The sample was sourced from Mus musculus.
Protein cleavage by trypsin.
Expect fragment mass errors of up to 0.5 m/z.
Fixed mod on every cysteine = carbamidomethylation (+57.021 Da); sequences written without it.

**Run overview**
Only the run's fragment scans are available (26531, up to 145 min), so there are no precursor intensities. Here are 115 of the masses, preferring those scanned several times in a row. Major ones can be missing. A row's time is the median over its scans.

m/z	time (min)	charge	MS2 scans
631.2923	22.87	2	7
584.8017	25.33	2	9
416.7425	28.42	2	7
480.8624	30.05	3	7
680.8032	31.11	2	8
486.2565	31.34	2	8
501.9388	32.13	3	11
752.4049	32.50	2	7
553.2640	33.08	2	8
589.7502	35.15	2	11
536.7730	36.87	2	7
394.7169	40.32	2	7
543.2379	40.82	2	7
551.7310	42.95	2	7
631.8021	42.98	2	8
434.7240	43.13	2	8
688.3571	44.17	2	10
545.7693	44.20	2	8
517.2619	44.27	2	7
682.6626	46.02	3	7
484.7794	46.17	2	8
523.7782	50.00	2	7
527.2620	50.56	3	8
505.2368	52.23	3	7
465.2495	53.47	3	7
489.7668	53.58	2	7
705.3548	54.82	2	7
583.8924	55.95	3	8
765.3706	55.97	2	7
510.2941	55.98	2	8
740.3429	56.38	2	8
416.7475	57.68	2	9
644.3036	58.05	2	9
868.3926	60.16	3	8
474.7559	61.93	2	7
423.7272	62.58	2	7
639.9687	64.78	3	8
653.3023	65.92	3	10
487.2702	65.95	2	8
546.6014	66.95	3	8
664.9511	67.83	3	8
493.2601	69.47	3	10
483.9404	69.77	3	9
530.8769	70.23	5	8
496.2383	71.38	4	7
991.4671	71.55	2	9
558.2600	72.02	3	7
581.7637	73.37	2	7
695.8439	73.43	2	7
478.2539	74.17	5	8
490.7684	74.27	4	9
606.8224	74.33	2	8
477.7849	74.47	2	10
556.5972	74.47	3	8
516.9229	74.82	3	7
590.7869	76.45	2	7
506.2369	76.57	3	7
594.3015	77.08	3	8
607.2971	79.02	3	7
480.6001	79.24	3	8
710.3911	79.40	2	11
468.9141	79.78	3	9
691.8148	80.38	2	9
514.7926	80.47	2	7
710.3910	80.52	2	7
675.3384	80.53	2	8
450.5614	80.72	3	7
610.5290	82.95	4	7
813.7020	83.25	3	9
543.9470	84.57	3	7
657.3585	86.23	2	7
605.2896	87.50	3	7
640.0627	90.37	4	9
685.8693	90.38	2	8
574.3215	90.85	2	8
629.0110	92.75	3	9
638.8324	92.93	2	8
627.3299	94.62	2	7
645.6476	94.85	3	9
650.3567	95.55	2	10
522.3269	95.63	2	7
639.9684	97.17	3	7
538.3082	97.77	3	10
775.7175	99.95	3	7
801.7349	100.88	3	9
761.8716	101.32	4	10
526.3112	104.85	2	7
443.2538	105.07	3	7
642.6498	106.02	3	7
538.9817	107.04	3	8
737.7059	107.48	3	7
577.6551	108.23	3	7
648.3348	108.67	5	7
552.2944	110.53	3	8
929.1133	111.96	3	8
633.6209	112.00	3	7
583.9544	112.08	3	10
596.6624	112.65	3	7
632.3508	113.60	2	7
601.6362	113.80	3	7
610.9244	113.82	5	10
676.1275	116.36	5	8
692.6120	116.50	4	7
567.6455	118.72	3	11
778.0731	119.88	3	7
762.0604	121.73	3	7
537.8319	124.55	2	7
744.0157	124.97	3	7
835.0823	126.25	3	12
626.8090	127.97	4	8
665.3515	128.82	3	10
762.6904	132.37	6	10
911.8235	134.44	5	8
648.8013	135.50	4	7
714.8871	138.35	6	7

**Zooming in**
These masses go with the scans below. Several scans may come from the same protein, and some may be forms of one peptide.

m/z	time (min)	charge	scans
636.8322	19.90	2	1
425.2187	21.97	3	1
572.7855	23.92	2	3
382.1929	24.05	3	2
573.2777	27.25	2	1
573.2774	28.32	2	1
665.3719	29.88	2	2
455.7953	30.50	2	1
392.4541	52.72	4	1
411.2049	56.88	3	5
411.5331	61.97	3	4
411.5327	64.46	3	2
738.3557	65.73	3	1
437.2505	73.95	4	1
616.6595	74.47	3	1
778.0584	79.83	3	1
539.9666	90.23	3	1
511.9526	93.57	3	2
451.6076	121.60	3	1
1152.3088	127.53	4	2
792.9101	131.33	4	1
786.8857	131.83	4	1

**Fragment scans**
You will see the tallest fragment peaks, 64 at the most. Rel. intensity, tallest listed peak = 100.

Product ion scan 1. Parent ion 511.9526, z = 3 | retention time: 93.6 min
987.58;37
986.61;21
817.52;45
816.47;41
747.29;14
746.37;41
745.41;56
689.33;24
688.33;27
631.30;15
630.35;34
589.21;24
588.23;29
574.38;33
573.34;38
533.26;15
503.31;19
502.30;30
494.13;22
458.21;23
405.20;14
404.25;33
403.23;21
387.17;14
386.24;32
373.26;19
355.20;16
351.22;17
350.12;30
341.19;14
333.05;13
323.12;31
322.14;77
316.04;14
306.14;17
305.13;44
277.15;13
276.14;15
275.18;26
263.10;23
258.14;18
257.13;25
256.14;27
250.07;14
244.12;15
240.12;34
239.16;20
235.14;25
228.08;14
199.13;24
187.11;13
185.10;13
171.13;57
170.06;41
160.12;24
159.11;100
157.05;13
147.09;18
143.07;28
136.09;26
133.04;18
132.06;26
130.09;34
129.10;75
Putative IDs:
1) WYVVGLAGN(deam)AVQKK, moderate
2) WYVVGLAGNAVQ(deam)KK, very low
The peaks do not settle the modification site.
What each peak is (top candidate): y1-H2O 129.10, immonium Y 136.09, y1 147.09, immonium W 159.11, y2 275.18, a2 322.14, b2 350.12, y7++ 373.26, b7-H2O++ or y3-NH3 386.24, y3 403.23, y4 502.30, y5 573.34, b12++ 630.35, y6 688.33, y7 745.41, y8 816.47, y10 986.61

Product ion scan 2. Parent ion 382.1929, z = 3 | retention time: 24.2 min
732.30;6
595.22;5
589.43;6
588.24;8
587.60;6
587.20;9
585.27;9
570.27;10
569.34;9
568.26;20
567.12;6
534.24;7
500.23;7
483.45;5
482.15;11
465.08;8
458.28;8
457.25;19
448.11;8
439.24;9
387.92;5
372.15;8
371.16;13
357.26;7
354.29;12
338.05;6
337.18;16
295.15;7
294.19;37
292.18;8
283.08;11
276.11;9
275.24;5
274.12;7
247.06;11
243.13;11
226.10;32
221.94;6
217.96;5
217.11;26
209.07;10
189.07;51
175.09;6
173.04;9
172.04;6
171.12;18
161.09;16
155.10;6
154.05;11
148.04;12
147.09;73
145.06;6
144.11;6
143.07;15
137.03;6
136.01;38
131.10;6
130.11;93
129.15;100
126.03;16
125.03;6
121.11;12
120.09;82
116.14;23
Putative IDs:
1) TSENKQYFK, very high
What each peak is: immonium F 120.09, y1-H2O 129.15, immonium Y 136.01, y1 147.09, a2 161.09, b2-H2O 171.12, b2 189.07, y2-H2O 276.11, y2 294.19, y5++ 357.26, y3-H2O 439.24, y3 457.25, y4 585.27

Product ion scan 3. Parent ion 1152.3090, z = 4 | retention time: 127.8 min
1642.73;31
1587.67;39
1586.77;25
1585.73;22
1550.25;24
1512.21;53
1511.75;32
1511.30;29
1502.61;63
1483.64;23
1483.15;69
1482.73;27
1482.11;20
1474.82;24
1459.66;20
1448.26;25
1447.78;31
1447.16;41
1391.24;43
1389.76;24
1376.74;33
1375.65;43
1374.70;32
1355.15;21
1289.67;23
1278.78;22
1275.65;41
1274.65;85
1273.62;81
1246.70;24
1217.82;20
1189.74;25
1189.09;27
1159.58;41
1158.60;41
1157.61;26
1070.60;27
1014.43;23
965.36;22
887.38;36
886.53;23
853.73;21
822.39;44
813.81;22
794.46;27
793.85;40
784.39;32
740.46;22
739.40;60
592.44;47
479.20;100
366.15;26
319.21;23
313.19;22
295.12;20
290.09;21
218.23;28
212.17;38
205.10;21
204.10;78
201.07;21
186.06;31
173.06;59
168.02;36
Putative IDs: unidentified

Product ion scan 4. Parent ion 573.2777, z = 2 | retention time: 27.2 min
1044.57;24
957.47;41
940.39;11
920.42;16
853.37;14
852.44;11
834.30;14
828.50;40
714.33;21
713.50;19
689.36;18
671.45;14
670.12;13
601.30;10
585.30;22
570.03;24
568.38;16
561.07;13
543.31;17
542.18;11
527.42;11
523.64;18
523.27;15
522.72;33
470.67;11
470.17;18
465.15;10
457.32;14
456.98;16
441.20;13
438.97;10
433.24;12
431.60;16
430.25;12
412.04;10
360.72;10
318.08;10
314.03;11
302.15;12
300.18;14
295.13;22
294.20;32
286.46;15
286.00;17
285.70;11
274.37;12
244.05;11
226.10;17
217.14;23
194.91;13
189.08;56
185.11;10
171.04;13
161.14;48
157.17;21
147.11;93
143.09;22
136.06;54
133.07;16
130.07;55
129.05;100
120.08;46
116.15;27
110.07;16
Against scan 2, the neutral mass is about 0.98 Da heavier. Recurring here: scan 2's b2, y1, y2, y3 and y4.
Putative IDs:
1) TSEN(deam)KQYFK, very high
What each peak is: immonium F 120.08, y1-H2O 129.05, immonium Y 136.06, y1 147.11, a2 161.14, b2-H2O 171.04, b2 189.08, y2 294.20, b3-H2O 300.18, b3 318.08, b4 433.24, y3 457.32, y8++ 522.72, b5-H2O 543.31, y4 585.30, b6 689.36, y5 713.50, y6 828.50, b7-H2O 834.30, b7 852.44, y7 957.47, y8 1044.57

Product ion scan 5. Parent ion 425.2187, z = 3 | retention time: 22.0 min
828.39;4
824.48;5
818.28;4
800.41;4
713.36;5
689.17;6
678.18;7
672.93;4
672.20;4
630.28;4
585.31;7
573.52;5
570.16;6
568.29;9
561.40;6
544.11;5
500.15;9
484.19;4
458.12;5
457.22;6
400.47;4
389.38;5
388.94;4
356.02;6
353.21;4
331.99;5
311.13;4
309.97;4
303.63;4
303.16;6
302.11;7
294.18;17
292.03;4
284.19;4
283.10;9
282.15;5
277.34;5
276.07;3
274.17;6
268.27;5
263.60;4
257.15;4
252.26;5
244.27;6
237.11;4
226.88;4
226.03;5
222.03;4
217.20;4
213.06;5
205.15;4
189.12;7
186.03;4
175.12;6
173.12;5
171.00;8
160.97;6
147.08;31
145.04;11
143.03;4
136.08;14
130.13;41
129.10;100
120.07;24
Relative to scan 4, the neutral mass is about 128.09 Da heavier. Recurring here: scan 4's y1, y2, y3, y4, y5 and y6.
Putative IDs:
1) KTSEN(deam)KQYFK, high
What each peak is: immonium F 120.07, y1-H2O 129.10, immonium Y 136.08, y1 147.08, y2 294.18, y3 457.22, y4-NH3 568.29, y4 585.31, y5 713.36, y6 828.39

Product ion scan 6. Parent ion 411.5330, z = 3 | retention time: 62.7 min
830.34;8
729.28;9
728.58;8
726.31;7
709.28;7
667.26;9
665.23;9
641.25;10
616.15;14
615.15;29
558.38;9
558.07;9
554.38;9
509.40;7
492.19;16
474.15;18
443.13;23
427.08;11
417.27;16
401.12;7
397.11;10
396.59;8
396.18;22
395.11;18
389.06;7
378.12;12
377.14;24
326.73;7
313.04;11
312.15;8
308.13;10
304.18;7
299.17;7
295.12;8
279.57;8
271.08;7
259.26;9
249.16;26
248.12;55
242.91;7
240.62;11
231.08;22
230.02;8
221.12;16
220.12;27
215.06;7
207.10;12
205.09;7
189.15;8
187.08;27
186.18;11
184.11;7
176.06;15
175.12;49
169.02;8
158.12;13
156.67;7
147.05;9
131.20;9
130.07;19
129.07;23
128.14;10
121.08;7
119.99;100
Putative IDs:
1) AGQFTLGN(deam)MHR, very high
What each peak is: immonium F 119.99, b2 129.07, y2++ 156.67, y1-NH3 158.12, y1 175.12, y4++ 279.57, y2-NH3 295.12, y5++ 308.13, y2 312.15, y3 443.13, y4 558.07, y5 615.15, y5 13C 616.15

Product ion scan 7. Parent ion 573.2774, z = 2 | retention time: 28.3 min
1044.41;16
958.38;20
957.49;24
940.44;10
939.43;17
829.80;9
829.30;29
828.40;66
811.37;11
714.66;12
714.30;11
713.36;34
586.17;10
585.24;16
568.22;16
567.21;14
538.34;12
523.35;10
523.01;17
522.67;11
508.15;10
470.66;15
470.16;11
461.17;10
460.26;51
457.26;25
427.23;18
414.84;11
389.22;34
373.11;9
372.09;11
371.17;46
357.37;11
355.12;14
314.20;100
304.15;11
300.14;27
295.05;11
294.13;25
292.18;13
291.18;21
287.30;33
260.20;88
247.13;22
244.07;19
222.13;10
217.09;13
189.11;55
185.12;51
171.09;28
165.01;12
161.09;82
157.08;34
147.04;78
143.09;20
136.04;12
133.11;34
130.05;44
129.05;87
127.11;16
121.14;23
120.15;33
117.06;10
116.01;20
Same precursor as scan 4. Shared peaks include scan 4's y2, y3, y4, y5, y6, y7, y8 and y8++.
Putative IDs:
1) TSEN(deam)KQYFK, high
What each peak is: immonium F 120.15, y1-H2O 129.05, immonium Y 136.04, y1 147.04, a2 161.09, b2-H2O 171.09, b2 189.11, y2 294.13, b3-H2O 300.14, y5++ 357.37, y6++ 414.84, y3 457.26, y8++ 523.01, y4-NH3 568.22, y4 585.24, y5 713.36, y5 13C 714.30, y6-NH3 811.37, y6 828.40, y6 13C 829.30, y7-H2O 939.43, y7 957.49, y8 1044.41

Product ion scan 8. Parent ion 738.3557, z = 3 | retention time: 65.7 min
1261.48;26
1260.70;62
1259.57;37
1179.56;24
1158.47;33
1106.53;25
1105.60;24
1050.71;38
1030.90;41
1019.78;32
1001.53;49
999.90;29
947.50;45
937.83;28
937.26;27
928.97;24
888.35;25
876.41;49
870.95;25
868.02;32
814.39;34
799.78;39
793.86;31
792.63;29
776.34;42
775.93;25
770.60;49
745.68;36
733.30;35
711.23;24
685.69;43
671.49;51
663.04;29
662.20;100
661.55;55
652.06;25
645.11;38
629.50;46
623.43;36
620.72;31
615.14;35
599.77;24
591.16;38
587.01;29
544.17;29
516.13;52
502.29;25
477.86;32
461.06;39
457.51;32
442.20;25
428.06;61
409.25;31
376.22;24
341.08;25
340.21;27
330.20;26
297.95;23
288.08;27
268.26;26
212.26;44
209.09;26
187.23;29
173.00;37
Putative IDs:
1) GPGQVSGYHAPGSAATLACGGAAR, very high
What each peak is: b3 212.26, b4 340.21, b9++ 442.20, b10++ 477.86, y6 591.16, y7 662.20, y7 13C 663.04, b17++ 776.34, y9 876.41, y19++ 888.35, y20++ 937.83, y10 947.50, y21++ 1001.53, b23++ 1019.78, y12 1105.60, y14 1259.57

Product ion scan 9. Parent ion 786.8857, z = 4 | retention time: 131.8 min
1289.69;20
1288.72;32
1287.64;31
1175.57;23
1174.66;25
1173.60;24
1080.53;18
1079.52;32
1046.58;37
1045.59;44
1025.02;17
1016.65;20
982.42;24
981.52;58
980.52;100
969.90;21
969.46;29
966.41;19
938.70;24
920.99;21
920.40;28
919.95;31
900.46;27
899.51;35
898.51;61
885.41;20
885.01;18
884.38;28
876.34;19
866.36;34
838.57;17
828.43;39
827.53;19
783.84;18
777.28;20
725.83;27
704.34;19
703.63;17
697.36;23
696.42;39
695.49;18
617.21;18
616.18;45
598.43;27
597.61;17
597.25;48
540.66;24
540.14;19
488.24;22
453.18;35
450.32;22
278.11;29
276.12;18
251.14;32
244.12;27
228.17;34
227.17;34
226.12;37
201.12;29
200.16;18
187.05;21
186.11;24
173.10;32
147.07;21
Putative IDs:
1) YPQVQSYNVQVATTDYNQFAMVFFRK, very high
What each peak is: y1 147.07, y3 450.32, b4 488.24, y4 597.25, b5 616.18, b5 13C 617.21, y5 696.42, y5 13C 697.36, y11++ 725.83, y6 827.53, b7 866.36, y14++ 884.38, y7 898.51, y7 13C 899.51, y15++ 919.95, y16++ 969.46, b8 980.52, b8 13C 981.52, y8 1045.59, y8 13C 1046.58, b9 1079.52, b9 13C 1080.53, y9 1173.60, y10 1287.64

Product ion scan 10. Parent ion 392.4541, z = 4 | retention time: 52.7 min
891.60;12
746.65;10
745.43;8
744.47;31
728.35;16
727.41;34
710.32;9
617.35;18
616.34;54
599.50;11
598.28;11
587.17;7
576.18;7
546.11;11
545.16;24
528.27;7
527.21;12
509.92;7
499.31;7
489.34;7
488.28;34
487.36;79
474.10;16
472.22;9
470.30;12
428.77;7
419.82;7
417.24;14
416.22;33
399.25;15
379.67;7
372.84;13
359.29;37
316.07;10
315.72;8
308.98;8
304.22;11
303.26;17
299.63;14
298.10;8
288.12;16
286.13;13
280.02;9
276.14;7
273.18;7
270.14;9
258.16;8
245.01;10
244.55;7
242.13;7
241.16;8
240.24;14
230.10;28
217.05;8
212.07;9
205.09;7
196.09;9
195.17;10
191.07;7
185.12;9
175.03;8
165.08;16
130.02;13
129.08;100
Putative IDs:
1) MTKEDAFQEAIRK, very high
What each peak is: y1-H2O 129.08, a2 205.09, y2 303.26, y6++ 372.84, y3-NH3 399.25, y3 416.22, y4-NH3 470.30, b4-H2O 472.22, y4 487.36, y4 13C 488.28, b10++ 576.18, b5-H2O 587.17, y5 616.34, y5 13C 617.35, y6-NH3 727.41, y6-NH3 13C 728.35, y6 744.47, y6 13C 745.43, y7 891.60

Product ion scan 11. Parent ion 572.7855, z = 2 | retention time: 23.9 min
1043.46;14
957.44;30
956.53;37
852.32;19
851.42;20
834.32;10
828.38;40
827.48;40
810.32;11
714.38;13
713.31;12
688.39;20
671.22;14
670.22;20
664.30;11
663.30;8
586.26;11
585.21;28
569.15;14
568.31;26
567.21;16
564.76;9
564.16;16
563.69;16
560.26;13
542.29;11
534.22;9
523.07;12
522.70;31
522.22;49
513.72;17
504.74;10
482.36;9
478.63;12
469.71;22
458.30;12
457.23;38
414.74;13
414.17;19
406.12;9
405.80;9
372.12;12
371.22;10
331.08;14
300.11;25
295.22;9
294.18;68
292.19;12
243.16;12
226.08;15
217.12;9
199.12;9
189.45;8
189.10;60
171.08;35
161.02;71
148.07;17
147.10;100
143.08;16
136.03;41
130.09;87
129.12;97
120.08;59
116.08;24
The same neutral mass as scan 2, at another charge and at about the same time. Recurring here: that scan's b2, y1, y2, y3 and y4.
Putative IDs:
1) TSENKQYFK, very high
What each peak is: immonium F 120.08, y1-H2O 129.12, immonium Y 136.03, y1 147.10, a2 161.02, b2-H2O 171.08, b2 189.10, y2 294.18, b3-H2O 300.11, b4-H2O 414.17, y3 457.23, y3 13C 458.30, y8++ 522.22, b5-H2O 542.29, b5 560.26, precursor-H2O++ 563.69, y4-NH3 568.31, y4 585.21, y4 13C 586.26, b6 688.39, y5 713.31, y6 827.48, b7-NH3 834.32, b7 851.42, y7 956.53, y8 1043.46

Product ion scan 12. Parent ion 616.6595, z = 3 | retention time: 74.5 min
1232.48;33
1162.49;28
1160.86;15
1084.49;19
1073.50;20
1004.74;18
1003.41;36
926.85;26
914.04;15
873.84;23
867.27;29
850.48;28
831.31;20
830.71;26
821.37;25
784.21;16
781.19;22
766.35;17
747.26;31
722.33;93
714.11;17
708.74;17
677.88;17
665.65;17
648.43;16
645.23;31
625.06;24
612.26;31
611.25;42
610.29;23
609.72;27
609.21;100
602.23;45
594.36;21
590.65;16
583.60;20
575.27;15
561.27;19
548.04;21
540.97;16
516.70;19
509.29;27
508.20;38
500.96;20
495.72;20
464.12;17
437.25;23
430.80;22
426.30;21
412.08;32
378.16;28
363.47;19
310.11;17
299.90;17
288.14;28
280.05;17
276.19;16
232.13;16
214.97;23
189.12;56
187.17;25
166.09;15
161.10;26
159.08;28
Compared with scan 2, the neutral mass is about 703.40 Da heavier. Shared peaks include scan 2's b2. Shifted by that mass, divided by the ion's charge: scan 2's y1 to 850.48 (y7 here), y5++ to 708.74 (y11++ here).
Putative IDs:
1) TSENKQYFKITLYGR, very high
What each peak is: a2 161.10, b2 189.12, y2-NH3 214.97, y2 232.13, y3-NH3 378.16, y4 508.20, y5 609.21, y10++ 645.23, y11++ 708.74, y6 722.33, y12++ 766.35, y13++ 830.71, y7 850.48, y14++ 873.84

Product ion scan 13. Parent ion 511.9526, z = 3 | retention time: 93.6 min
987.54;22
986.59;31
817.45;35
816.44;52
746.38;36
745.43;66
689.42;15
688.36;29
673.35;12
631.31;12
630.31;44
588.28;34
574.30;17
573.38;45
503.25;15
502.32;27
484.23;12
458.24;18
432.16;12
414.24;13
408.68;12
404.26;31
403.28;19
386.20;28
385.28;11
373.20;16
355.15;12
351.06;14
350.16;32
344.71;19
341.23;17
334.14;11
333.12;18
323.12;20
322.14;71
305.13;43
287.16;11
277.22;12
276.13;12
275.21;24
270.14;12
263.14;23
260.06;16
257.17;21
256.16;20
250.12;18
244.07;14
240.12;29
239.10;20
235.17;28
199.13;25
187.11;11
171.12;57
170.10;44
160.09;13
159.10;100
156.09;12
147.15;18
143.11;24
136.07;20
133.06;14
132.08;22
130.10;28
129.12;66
Putative IDs:
1) WYVVGLAGN(deam)AVQKK, very high
What each peak is: y1-H2O 129.12, immonium Y 136.07, y1 147.15, immonium W 159.10, y2-H2O 257.17, y2 275.21, y5++ 287.16, a2 322.14, y6++ 344.71, b2 350.16, y7++ 373.20, y3-H2O 385.28, y3-NH3 or b7-H2O++ 386.20, y3 403.28, y8++ 408.68, y4 502.32, y5 573.38, y5 13C 574.30, b12++ 630.31, y6 688.36, y6 13C 689.42, y7 745.43, y7 13C 746.38, y8 816.44, y8 13C 817.45, y10 986.59, y10 13C 987.54

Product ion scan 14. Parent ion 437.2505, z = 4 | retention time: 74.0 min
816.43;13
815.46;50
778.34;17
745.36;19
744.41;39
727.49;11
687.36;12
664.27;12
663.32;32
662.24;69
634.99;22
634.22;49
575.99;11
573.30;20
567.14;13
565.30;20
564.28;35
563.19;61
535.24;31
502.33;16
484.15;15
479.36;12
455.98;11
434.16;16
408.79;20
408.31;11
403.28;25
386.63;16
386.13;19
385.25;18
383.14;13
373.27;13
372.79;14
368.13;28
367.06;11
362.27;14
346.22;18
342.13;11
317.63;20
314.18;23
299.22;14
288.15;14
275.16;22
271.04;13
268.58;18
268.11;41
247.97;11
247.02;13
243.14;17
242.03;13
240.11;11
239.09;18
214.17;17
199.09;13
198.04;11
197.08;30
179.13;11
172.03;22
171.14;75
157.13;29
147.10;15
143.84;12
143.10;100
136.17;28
Relative to scan 13, this peptide measures about 212.14 Da heavier. Recurring here: that scan's y1, y2, y3, y4, y5 and y8++.
Putative IDs:
1) GRWYVVGLAGNAVQKK, very high
What each peak is: immonium Y 136.17, y1 147.10, b2-NH3 197.08, b2 214.17, y2 275.16, b3-NH3 383.14, y3-H2O 385.25, y3 403.28, y8++ 408.31, y4 502.33, a4 535.24, b4 563.19, y5 573.30, b5 662.24, b5 13C 663.32, y6 687.36, y7 744.41, y7 13C 745.36, y8 815.46, y8 13C 816.43

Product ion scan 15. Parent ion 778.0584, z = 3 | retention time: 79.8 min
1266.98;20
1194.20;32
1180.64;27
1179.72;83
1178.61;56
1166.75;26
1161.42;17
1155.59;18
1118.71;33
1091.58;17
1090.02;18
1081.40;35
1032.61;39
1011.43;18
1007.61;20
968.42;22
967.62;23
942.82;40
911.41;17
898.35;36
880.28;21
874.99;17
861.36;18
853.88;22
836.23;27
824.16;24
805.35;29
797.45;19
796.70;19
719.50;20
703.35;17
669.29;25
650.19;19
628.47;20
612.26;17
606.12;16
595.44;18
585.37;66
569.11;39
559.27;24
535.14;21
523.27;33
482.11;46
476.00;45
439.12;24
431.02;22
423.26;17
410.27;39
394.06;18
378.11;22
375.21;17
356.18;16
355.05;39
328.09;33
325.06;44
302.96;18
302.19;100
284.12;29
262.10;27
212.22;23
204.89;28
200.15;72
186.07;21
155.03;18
Putative IDs:
1) GQAKPEQNPGM(ox)PDAVPNPLLDK, very high
What each peak is: b2 186.07, y2 262.10, y3 375.21, b9++ 476.00, b5 482.11, y5 585.37, b14++ 719.50, y15++ 797.45, y16++ 861.36, y10 1081.40, y11 1178.61

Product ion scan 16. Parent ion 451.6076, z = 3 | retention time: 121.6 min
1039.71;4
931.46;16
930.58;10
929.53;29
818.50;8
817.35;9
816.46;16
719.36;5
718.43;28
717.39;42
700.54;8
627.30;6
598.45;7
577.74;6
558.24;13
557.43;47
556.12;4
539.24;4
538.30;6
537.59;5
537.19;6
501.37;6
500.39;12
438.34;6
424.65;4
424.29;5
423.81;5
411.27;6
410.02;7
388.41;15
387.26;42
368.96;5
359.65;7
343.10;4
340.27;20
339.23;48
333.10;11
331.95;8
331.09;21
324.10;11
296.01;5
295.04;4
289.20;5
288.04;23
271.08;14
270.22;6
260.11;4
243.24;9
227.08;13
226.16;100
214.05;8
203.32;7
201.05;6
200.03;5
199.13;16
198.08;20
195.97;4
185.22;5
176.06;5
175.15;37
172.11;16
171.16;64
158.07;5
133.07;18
Putative IDs:
1) VVPQLVCGLVLR, very high
What each peak is: y1-NH3 158.07, a2 171.16, y1 175.15, y2-H2O 270.22, y2-NH3 271.08, y3 387.26, y3 13C 388.41, b4 424.29, y4 500.39, b5 537.19, y5 557.43, y5 13C 558.24, y10++ 577.74, y11++ 627.30, y6 717.39, y7 816.46, y7 13C 817.35, y8 929.53, y8 13C 930.58

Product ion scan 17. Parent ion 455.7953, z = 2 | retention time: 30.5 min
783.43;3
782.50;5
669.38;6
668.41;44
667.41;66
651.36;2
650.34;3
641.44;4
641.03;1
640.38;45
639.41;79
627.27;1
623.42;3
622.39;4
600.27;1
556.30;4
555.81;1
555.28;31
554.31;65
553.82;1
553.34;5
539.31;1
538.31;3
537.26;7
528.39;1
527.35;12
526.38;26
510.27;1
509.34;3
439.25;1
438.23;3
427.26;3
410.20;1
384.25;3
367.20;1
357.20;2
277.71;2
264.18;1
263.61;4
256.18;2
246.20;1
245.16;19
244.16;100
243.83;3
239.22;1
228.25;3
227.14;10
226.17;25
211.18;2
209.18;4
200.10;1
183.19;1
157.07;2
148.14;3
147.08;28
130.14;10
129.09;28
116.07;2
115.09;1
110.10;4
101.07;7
Putative IDs:
1) RVQAVIPK, very high
What each peak is: a1 or y1-H2O 129.09, y1 147.08, y2-H2O 226.17, y2 244.16, y3 357.20, b3 384.25, a4 427.26, b4-NH3 438.23, y5-H2O 509.34, a5 526.38, y5 527.35, y5 13C 528.39, b5-NH3 537.26, b5 554.31, b5 13C 555.28, b6-NH3 650.34, b6 667.41

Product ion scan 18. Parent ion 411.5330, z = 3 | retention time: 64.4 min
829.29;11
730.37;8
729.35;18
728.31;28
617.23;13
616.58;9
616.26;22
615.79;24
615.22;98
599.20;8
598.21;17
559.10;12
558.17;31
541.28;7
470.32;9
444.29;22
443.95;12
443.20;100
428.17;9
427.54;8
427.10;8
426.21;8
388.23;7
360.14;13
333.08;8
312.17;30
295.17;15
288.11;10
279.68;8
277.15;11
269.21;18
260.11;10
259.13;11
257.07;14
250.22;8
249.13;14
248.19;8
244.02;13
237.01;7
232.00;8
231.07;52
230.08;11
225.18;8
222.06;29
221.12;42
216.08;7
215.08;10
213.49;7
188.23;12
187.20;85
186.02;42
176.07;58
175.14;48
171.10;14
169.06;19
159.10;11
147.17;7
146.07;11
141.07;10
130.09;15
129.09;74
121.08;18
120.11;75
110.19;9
The same precursor as scan 6, but 2 min later. Recurring here: that scan's b2, y1, y2, y3, y4, y4++ and y5.
Putative IDs:
1) AGQFTLGN(deam)MHR, very high
What each peak is: immonium H 110.19, immonium F 120.11, b2 129.09, y1 175.14, b3 257.07, y4++ 279.68, y2-NH3 295.17, y2 312.17, y3-NH3 426.21, y3 443.20, y4-NH3 541.28, y4 558.17, y4 13C 559.10, y5-NH3 598.21, y5-NH3 13C 599.20, y5 615.22, y6 728.31, y7 829.29

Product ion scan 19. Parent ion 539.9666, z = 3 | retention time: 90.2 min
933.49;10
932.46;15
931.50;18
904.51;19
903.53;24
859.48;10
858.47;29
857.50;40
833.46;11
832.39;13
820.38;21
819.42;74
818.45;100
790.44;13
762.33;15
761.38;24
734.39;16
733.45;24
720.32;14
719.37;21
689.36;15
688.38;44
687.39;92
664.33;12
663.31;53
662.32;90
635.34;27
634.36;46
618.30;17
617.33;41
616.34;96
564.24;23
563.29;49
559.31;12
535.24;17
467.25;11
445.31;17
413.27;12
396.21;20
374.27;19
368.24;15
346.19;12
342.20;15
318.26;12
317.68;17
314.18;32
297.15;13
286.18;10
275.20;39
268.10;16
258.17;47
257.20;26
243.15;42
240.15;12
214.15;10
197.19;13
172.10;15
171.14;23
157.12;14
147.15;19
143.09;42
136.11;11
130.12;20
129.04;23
Against scan 14, this peptide measures about 128.09 Da lighter. Recurring here: that scan's b2, b4, b5 and y1. Moved by the same mass: that scan's y3 to 275.20 (y2 here), y4 to 374.27 (y3 here), y5 to 445.31 (y4 here), y6 to 559.31 (y5 here), y7 to 616.34 (y6 here).
Putative IDs:
1) GRWYVVGLAGNAVQK, very high
What each peak is: immonium Y 136.11, y1 147.15, b2 214.15, y2-H2O 257.20, y2-NH3 258.17, y2 275.20, y3 374.27, y4 445.31, a4 535.24, y5 559.31, b4 563.29, b4 13C 564.24, y6 616.34, y6 13C 617.33, b5 662.32, y7 687.39, y7 13C 688.38, a6 733.45, b6 761.38, b6 13C 762.33, b7 818.45, y9 857.50, b8 931.50

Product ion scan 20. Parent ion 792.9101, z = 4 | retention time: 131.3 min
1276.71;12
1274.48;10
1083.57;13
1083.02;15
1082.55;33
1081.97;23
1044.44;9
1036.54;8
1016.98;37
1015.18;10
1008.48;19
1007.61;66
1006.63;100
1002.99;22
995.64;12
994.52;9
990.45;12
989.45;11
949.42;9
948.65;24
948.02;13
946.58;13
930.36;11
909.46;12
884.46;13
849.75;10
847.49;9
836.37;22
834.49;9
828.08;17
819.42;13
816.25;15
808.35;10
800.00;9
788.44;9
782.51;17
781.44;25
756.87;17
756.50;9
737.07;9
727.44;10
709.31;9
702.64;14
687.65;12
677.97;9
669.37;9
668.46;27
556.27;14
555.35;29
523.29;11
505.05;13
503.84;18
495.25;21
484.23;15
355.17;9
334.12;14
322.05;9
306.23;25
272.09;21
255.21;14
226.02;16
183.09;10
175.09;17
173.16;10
Putative IDs:
1) FWLDRQKCEQFVEQHMPQLLALVPR, very high
What each peak is: y1 175.09, y2 272.09, a2 306.23, b2 334.12, y4 484.23, y9++ 503.84, y5 555.35, y5 13C 556.27, y6 668.46, y6 13C 669.37, y7 781.44, precursor-H2O++++ 788.44, y14++ 816.25, b12++ 819.42, y8 909.46, b14++ 948.02, y9 1006.63, y9 13C 1007.61, b16++ 1081.97

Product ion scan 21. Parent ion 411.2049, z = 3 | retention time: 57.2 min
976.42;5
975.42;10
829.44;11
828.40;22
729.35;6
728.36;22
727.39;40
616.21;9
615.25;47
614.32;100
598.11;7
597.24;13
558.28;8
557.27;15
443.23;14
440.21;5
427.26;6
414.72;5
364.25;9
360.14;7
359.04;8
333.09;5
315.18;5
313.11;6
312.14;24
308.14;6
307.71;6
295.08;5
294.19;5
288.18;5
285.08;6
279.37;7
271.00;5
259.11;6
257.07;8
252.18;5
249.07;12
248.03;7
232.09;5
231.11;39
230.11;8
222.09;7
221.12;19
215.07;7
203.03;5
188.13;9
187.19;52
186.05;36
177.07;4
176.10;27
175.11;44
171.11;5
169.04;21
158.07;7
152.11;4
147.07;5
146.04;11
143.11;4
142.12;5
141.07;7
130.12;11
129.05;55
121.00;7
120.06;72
Compared with scan 6, this peptide measures about 0.98 Da lighter. Recurring here: that scan's b2, y1, y2, y3 and y5++.
Putative IDs:
1) AGQFTLGNMHR, very high
What each peak is: immonium F 120.06, b2 129.05, y1-NH3 158.07, y1 175.11, b3 257.07, y2-H2O 294.19, y5++ 307.71, y2 312.14, y6++ 364.25, y7++ 414.72, y3 443.23, y4 557.27, y5-NH3 597.24, y5-NH3 13C 598.11, y5 614.32, y5 13C 615.25, y6 727.39, y6 13C 728.36, y7 828.40, y7 13C 829.44, y8 975.42, y8 13C 976.42

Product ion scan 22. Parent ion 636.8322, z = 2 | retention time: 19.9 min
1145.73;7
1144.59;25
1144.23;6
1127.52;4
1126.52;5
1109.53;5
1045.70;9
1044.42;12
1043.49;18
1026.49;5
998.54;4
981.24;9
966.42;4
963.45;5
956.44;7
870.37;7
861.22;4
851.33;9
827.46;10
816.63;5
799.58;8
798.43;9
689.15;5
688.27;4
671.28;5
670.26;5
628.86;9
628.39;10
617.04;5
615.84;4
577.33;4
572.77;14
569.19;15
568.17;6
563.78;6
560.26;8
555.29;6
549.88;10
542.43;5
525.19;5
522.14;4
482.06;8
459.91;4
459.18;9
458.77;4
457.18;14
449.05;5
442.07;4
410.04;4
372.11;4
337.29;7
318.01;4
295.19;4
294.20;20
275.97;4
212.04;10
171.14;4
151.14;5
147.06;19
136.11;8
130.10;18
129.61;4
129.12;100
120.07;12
Against scan 5, the neutral mass is about 0.98 Da lighter. Shared peaks include scan 5's y1, y2 and y3.
Putative IDs:
1) KTSENKQYFK, very high
What each peak is: immonium F 120.07, y1-H2O 129.12, immonium Y 136.11, y1 147.06, b2-H2O 212.04, y2 294.20, y3 457.18, b5 560.26, y4-NH3 568.17, y9++ 572.77, b6-H2O 670.26, b6 688.27, b7-H2O 798.43, y6 827.46, y7 956.44, y8-NH3 1026.49, y8 1043.49, y8 13C 1044.42, b9-NH3 1109.53, y9 1144.59, y9 13C 1145.73

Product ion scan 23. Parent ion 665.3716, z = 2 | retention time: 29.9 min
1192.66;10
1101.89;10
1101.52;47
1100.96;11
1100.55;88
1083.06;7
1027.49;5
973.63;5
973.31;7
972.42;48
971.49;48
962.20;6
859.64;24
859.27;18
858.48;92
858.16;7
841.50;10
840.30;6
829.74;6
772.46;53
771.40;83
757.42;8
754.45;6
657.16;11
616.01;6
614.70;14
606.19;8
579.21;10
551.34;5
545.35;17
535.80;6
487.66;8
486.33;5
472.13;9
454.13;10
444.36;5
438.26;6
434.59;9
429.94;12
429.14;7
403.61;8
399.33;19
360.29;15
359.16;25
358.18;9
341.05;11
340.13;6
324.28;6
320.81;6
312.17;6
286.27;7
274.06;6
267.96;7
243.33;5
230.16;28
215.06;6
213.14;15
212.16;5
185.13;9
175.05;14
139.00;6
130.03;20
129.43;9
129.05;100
Putative IDs:
1) TKELSPELKER, very high
What each peak is: y1 175.05, b2-H2O 212.16, b2-NH3 213.14, b2 230.16, y2-H2O 286.27, b3-H2O 341.05, b3 359.16, y7++ 429.94, a4 444.36, b4-H2O 454.13, b4 472.13, y8++ 486.33, y4 545.35, y10++ 614.70, y6-NH3 754.45, a7 757.42, y6 771.40, y6 13C 772.46, y7-NH3 841.50, y7 858.48, y8 971.49, y9 1100.55

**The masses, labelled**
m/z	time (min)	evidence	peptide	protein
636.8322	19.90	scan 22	KTSENKQYFK	Lcn2
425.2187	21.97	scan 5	KTSEN(deam)KQYFK	Lcn2
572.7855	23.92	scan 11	TSENKQYFK	Lcn2
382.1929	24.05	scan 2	TSENKQYFK	Lcn2
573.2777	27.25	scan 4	TSEN(deam)KQYFK	Lcn2
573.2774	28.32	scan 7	TSEN(deam)KQYFK	Lcn2
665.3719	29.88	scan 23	TKELSPELKER	Lcn2
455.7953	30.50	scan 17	RVQAVIPK	Sftpb
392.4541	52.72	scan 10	MTKEDAFQEAIRK	Sftpb
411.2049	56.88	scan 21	AGQFTLGNMHR	Lcn2
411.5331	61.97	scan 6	AGQFTLGN(deam)MHR	Lcn2
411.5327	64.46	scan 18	AGQFTLGN(deam)MHR	Lcn2
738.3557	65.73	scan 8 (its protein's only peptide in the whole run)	GPGQVSGYHAPGSAATLACGGAAR	Acap1 (rests on one peptide)
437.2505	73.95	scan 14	GRWYVVGLAGNAVQKK	Lcn2
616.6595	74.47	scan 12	TSENKQYFKITLYGR	Lcn2
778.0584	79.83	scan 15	GQAKPEQNPGM(ox)PDAVPNPLLDK	Sftpb
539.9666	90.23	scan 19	GRWYVVGLAGNAVQK	Lcn2
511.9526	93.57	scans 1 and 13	WYVVGLAGN(deam)AVQKK	Lcn2
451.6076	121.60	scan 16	VVPQLVCGLVLR	Sftpb
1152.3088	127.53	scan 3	no label	-
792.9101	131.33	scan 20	FWLDRQKCEQFVEQHMPQLLALVPR	Sftpb
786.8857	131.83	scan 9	YPQVQSYNVQVATTDYNQFAMVFFRK	Lcn2

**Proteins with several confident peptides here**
- Scans 1, 2, 4, 5, 6, 7, 9, 11, 12, 13, 14, 18, 19, 21, 22 and 23: 9 peptides of Neutrophil gelatinase-associated lipocalin (Lcn2, P11672). These scans cover residues 49-64 and 111-173 of its 200 residues.
- Scans 10, 15, 16, 17 and 20: 5 peptides of Pulmonary surfactant-associated protein B (Sftpb, P50405). These scans cover residues 81-93, 145-166, 208-215, 256-267 and 324-348 of its 377 residues.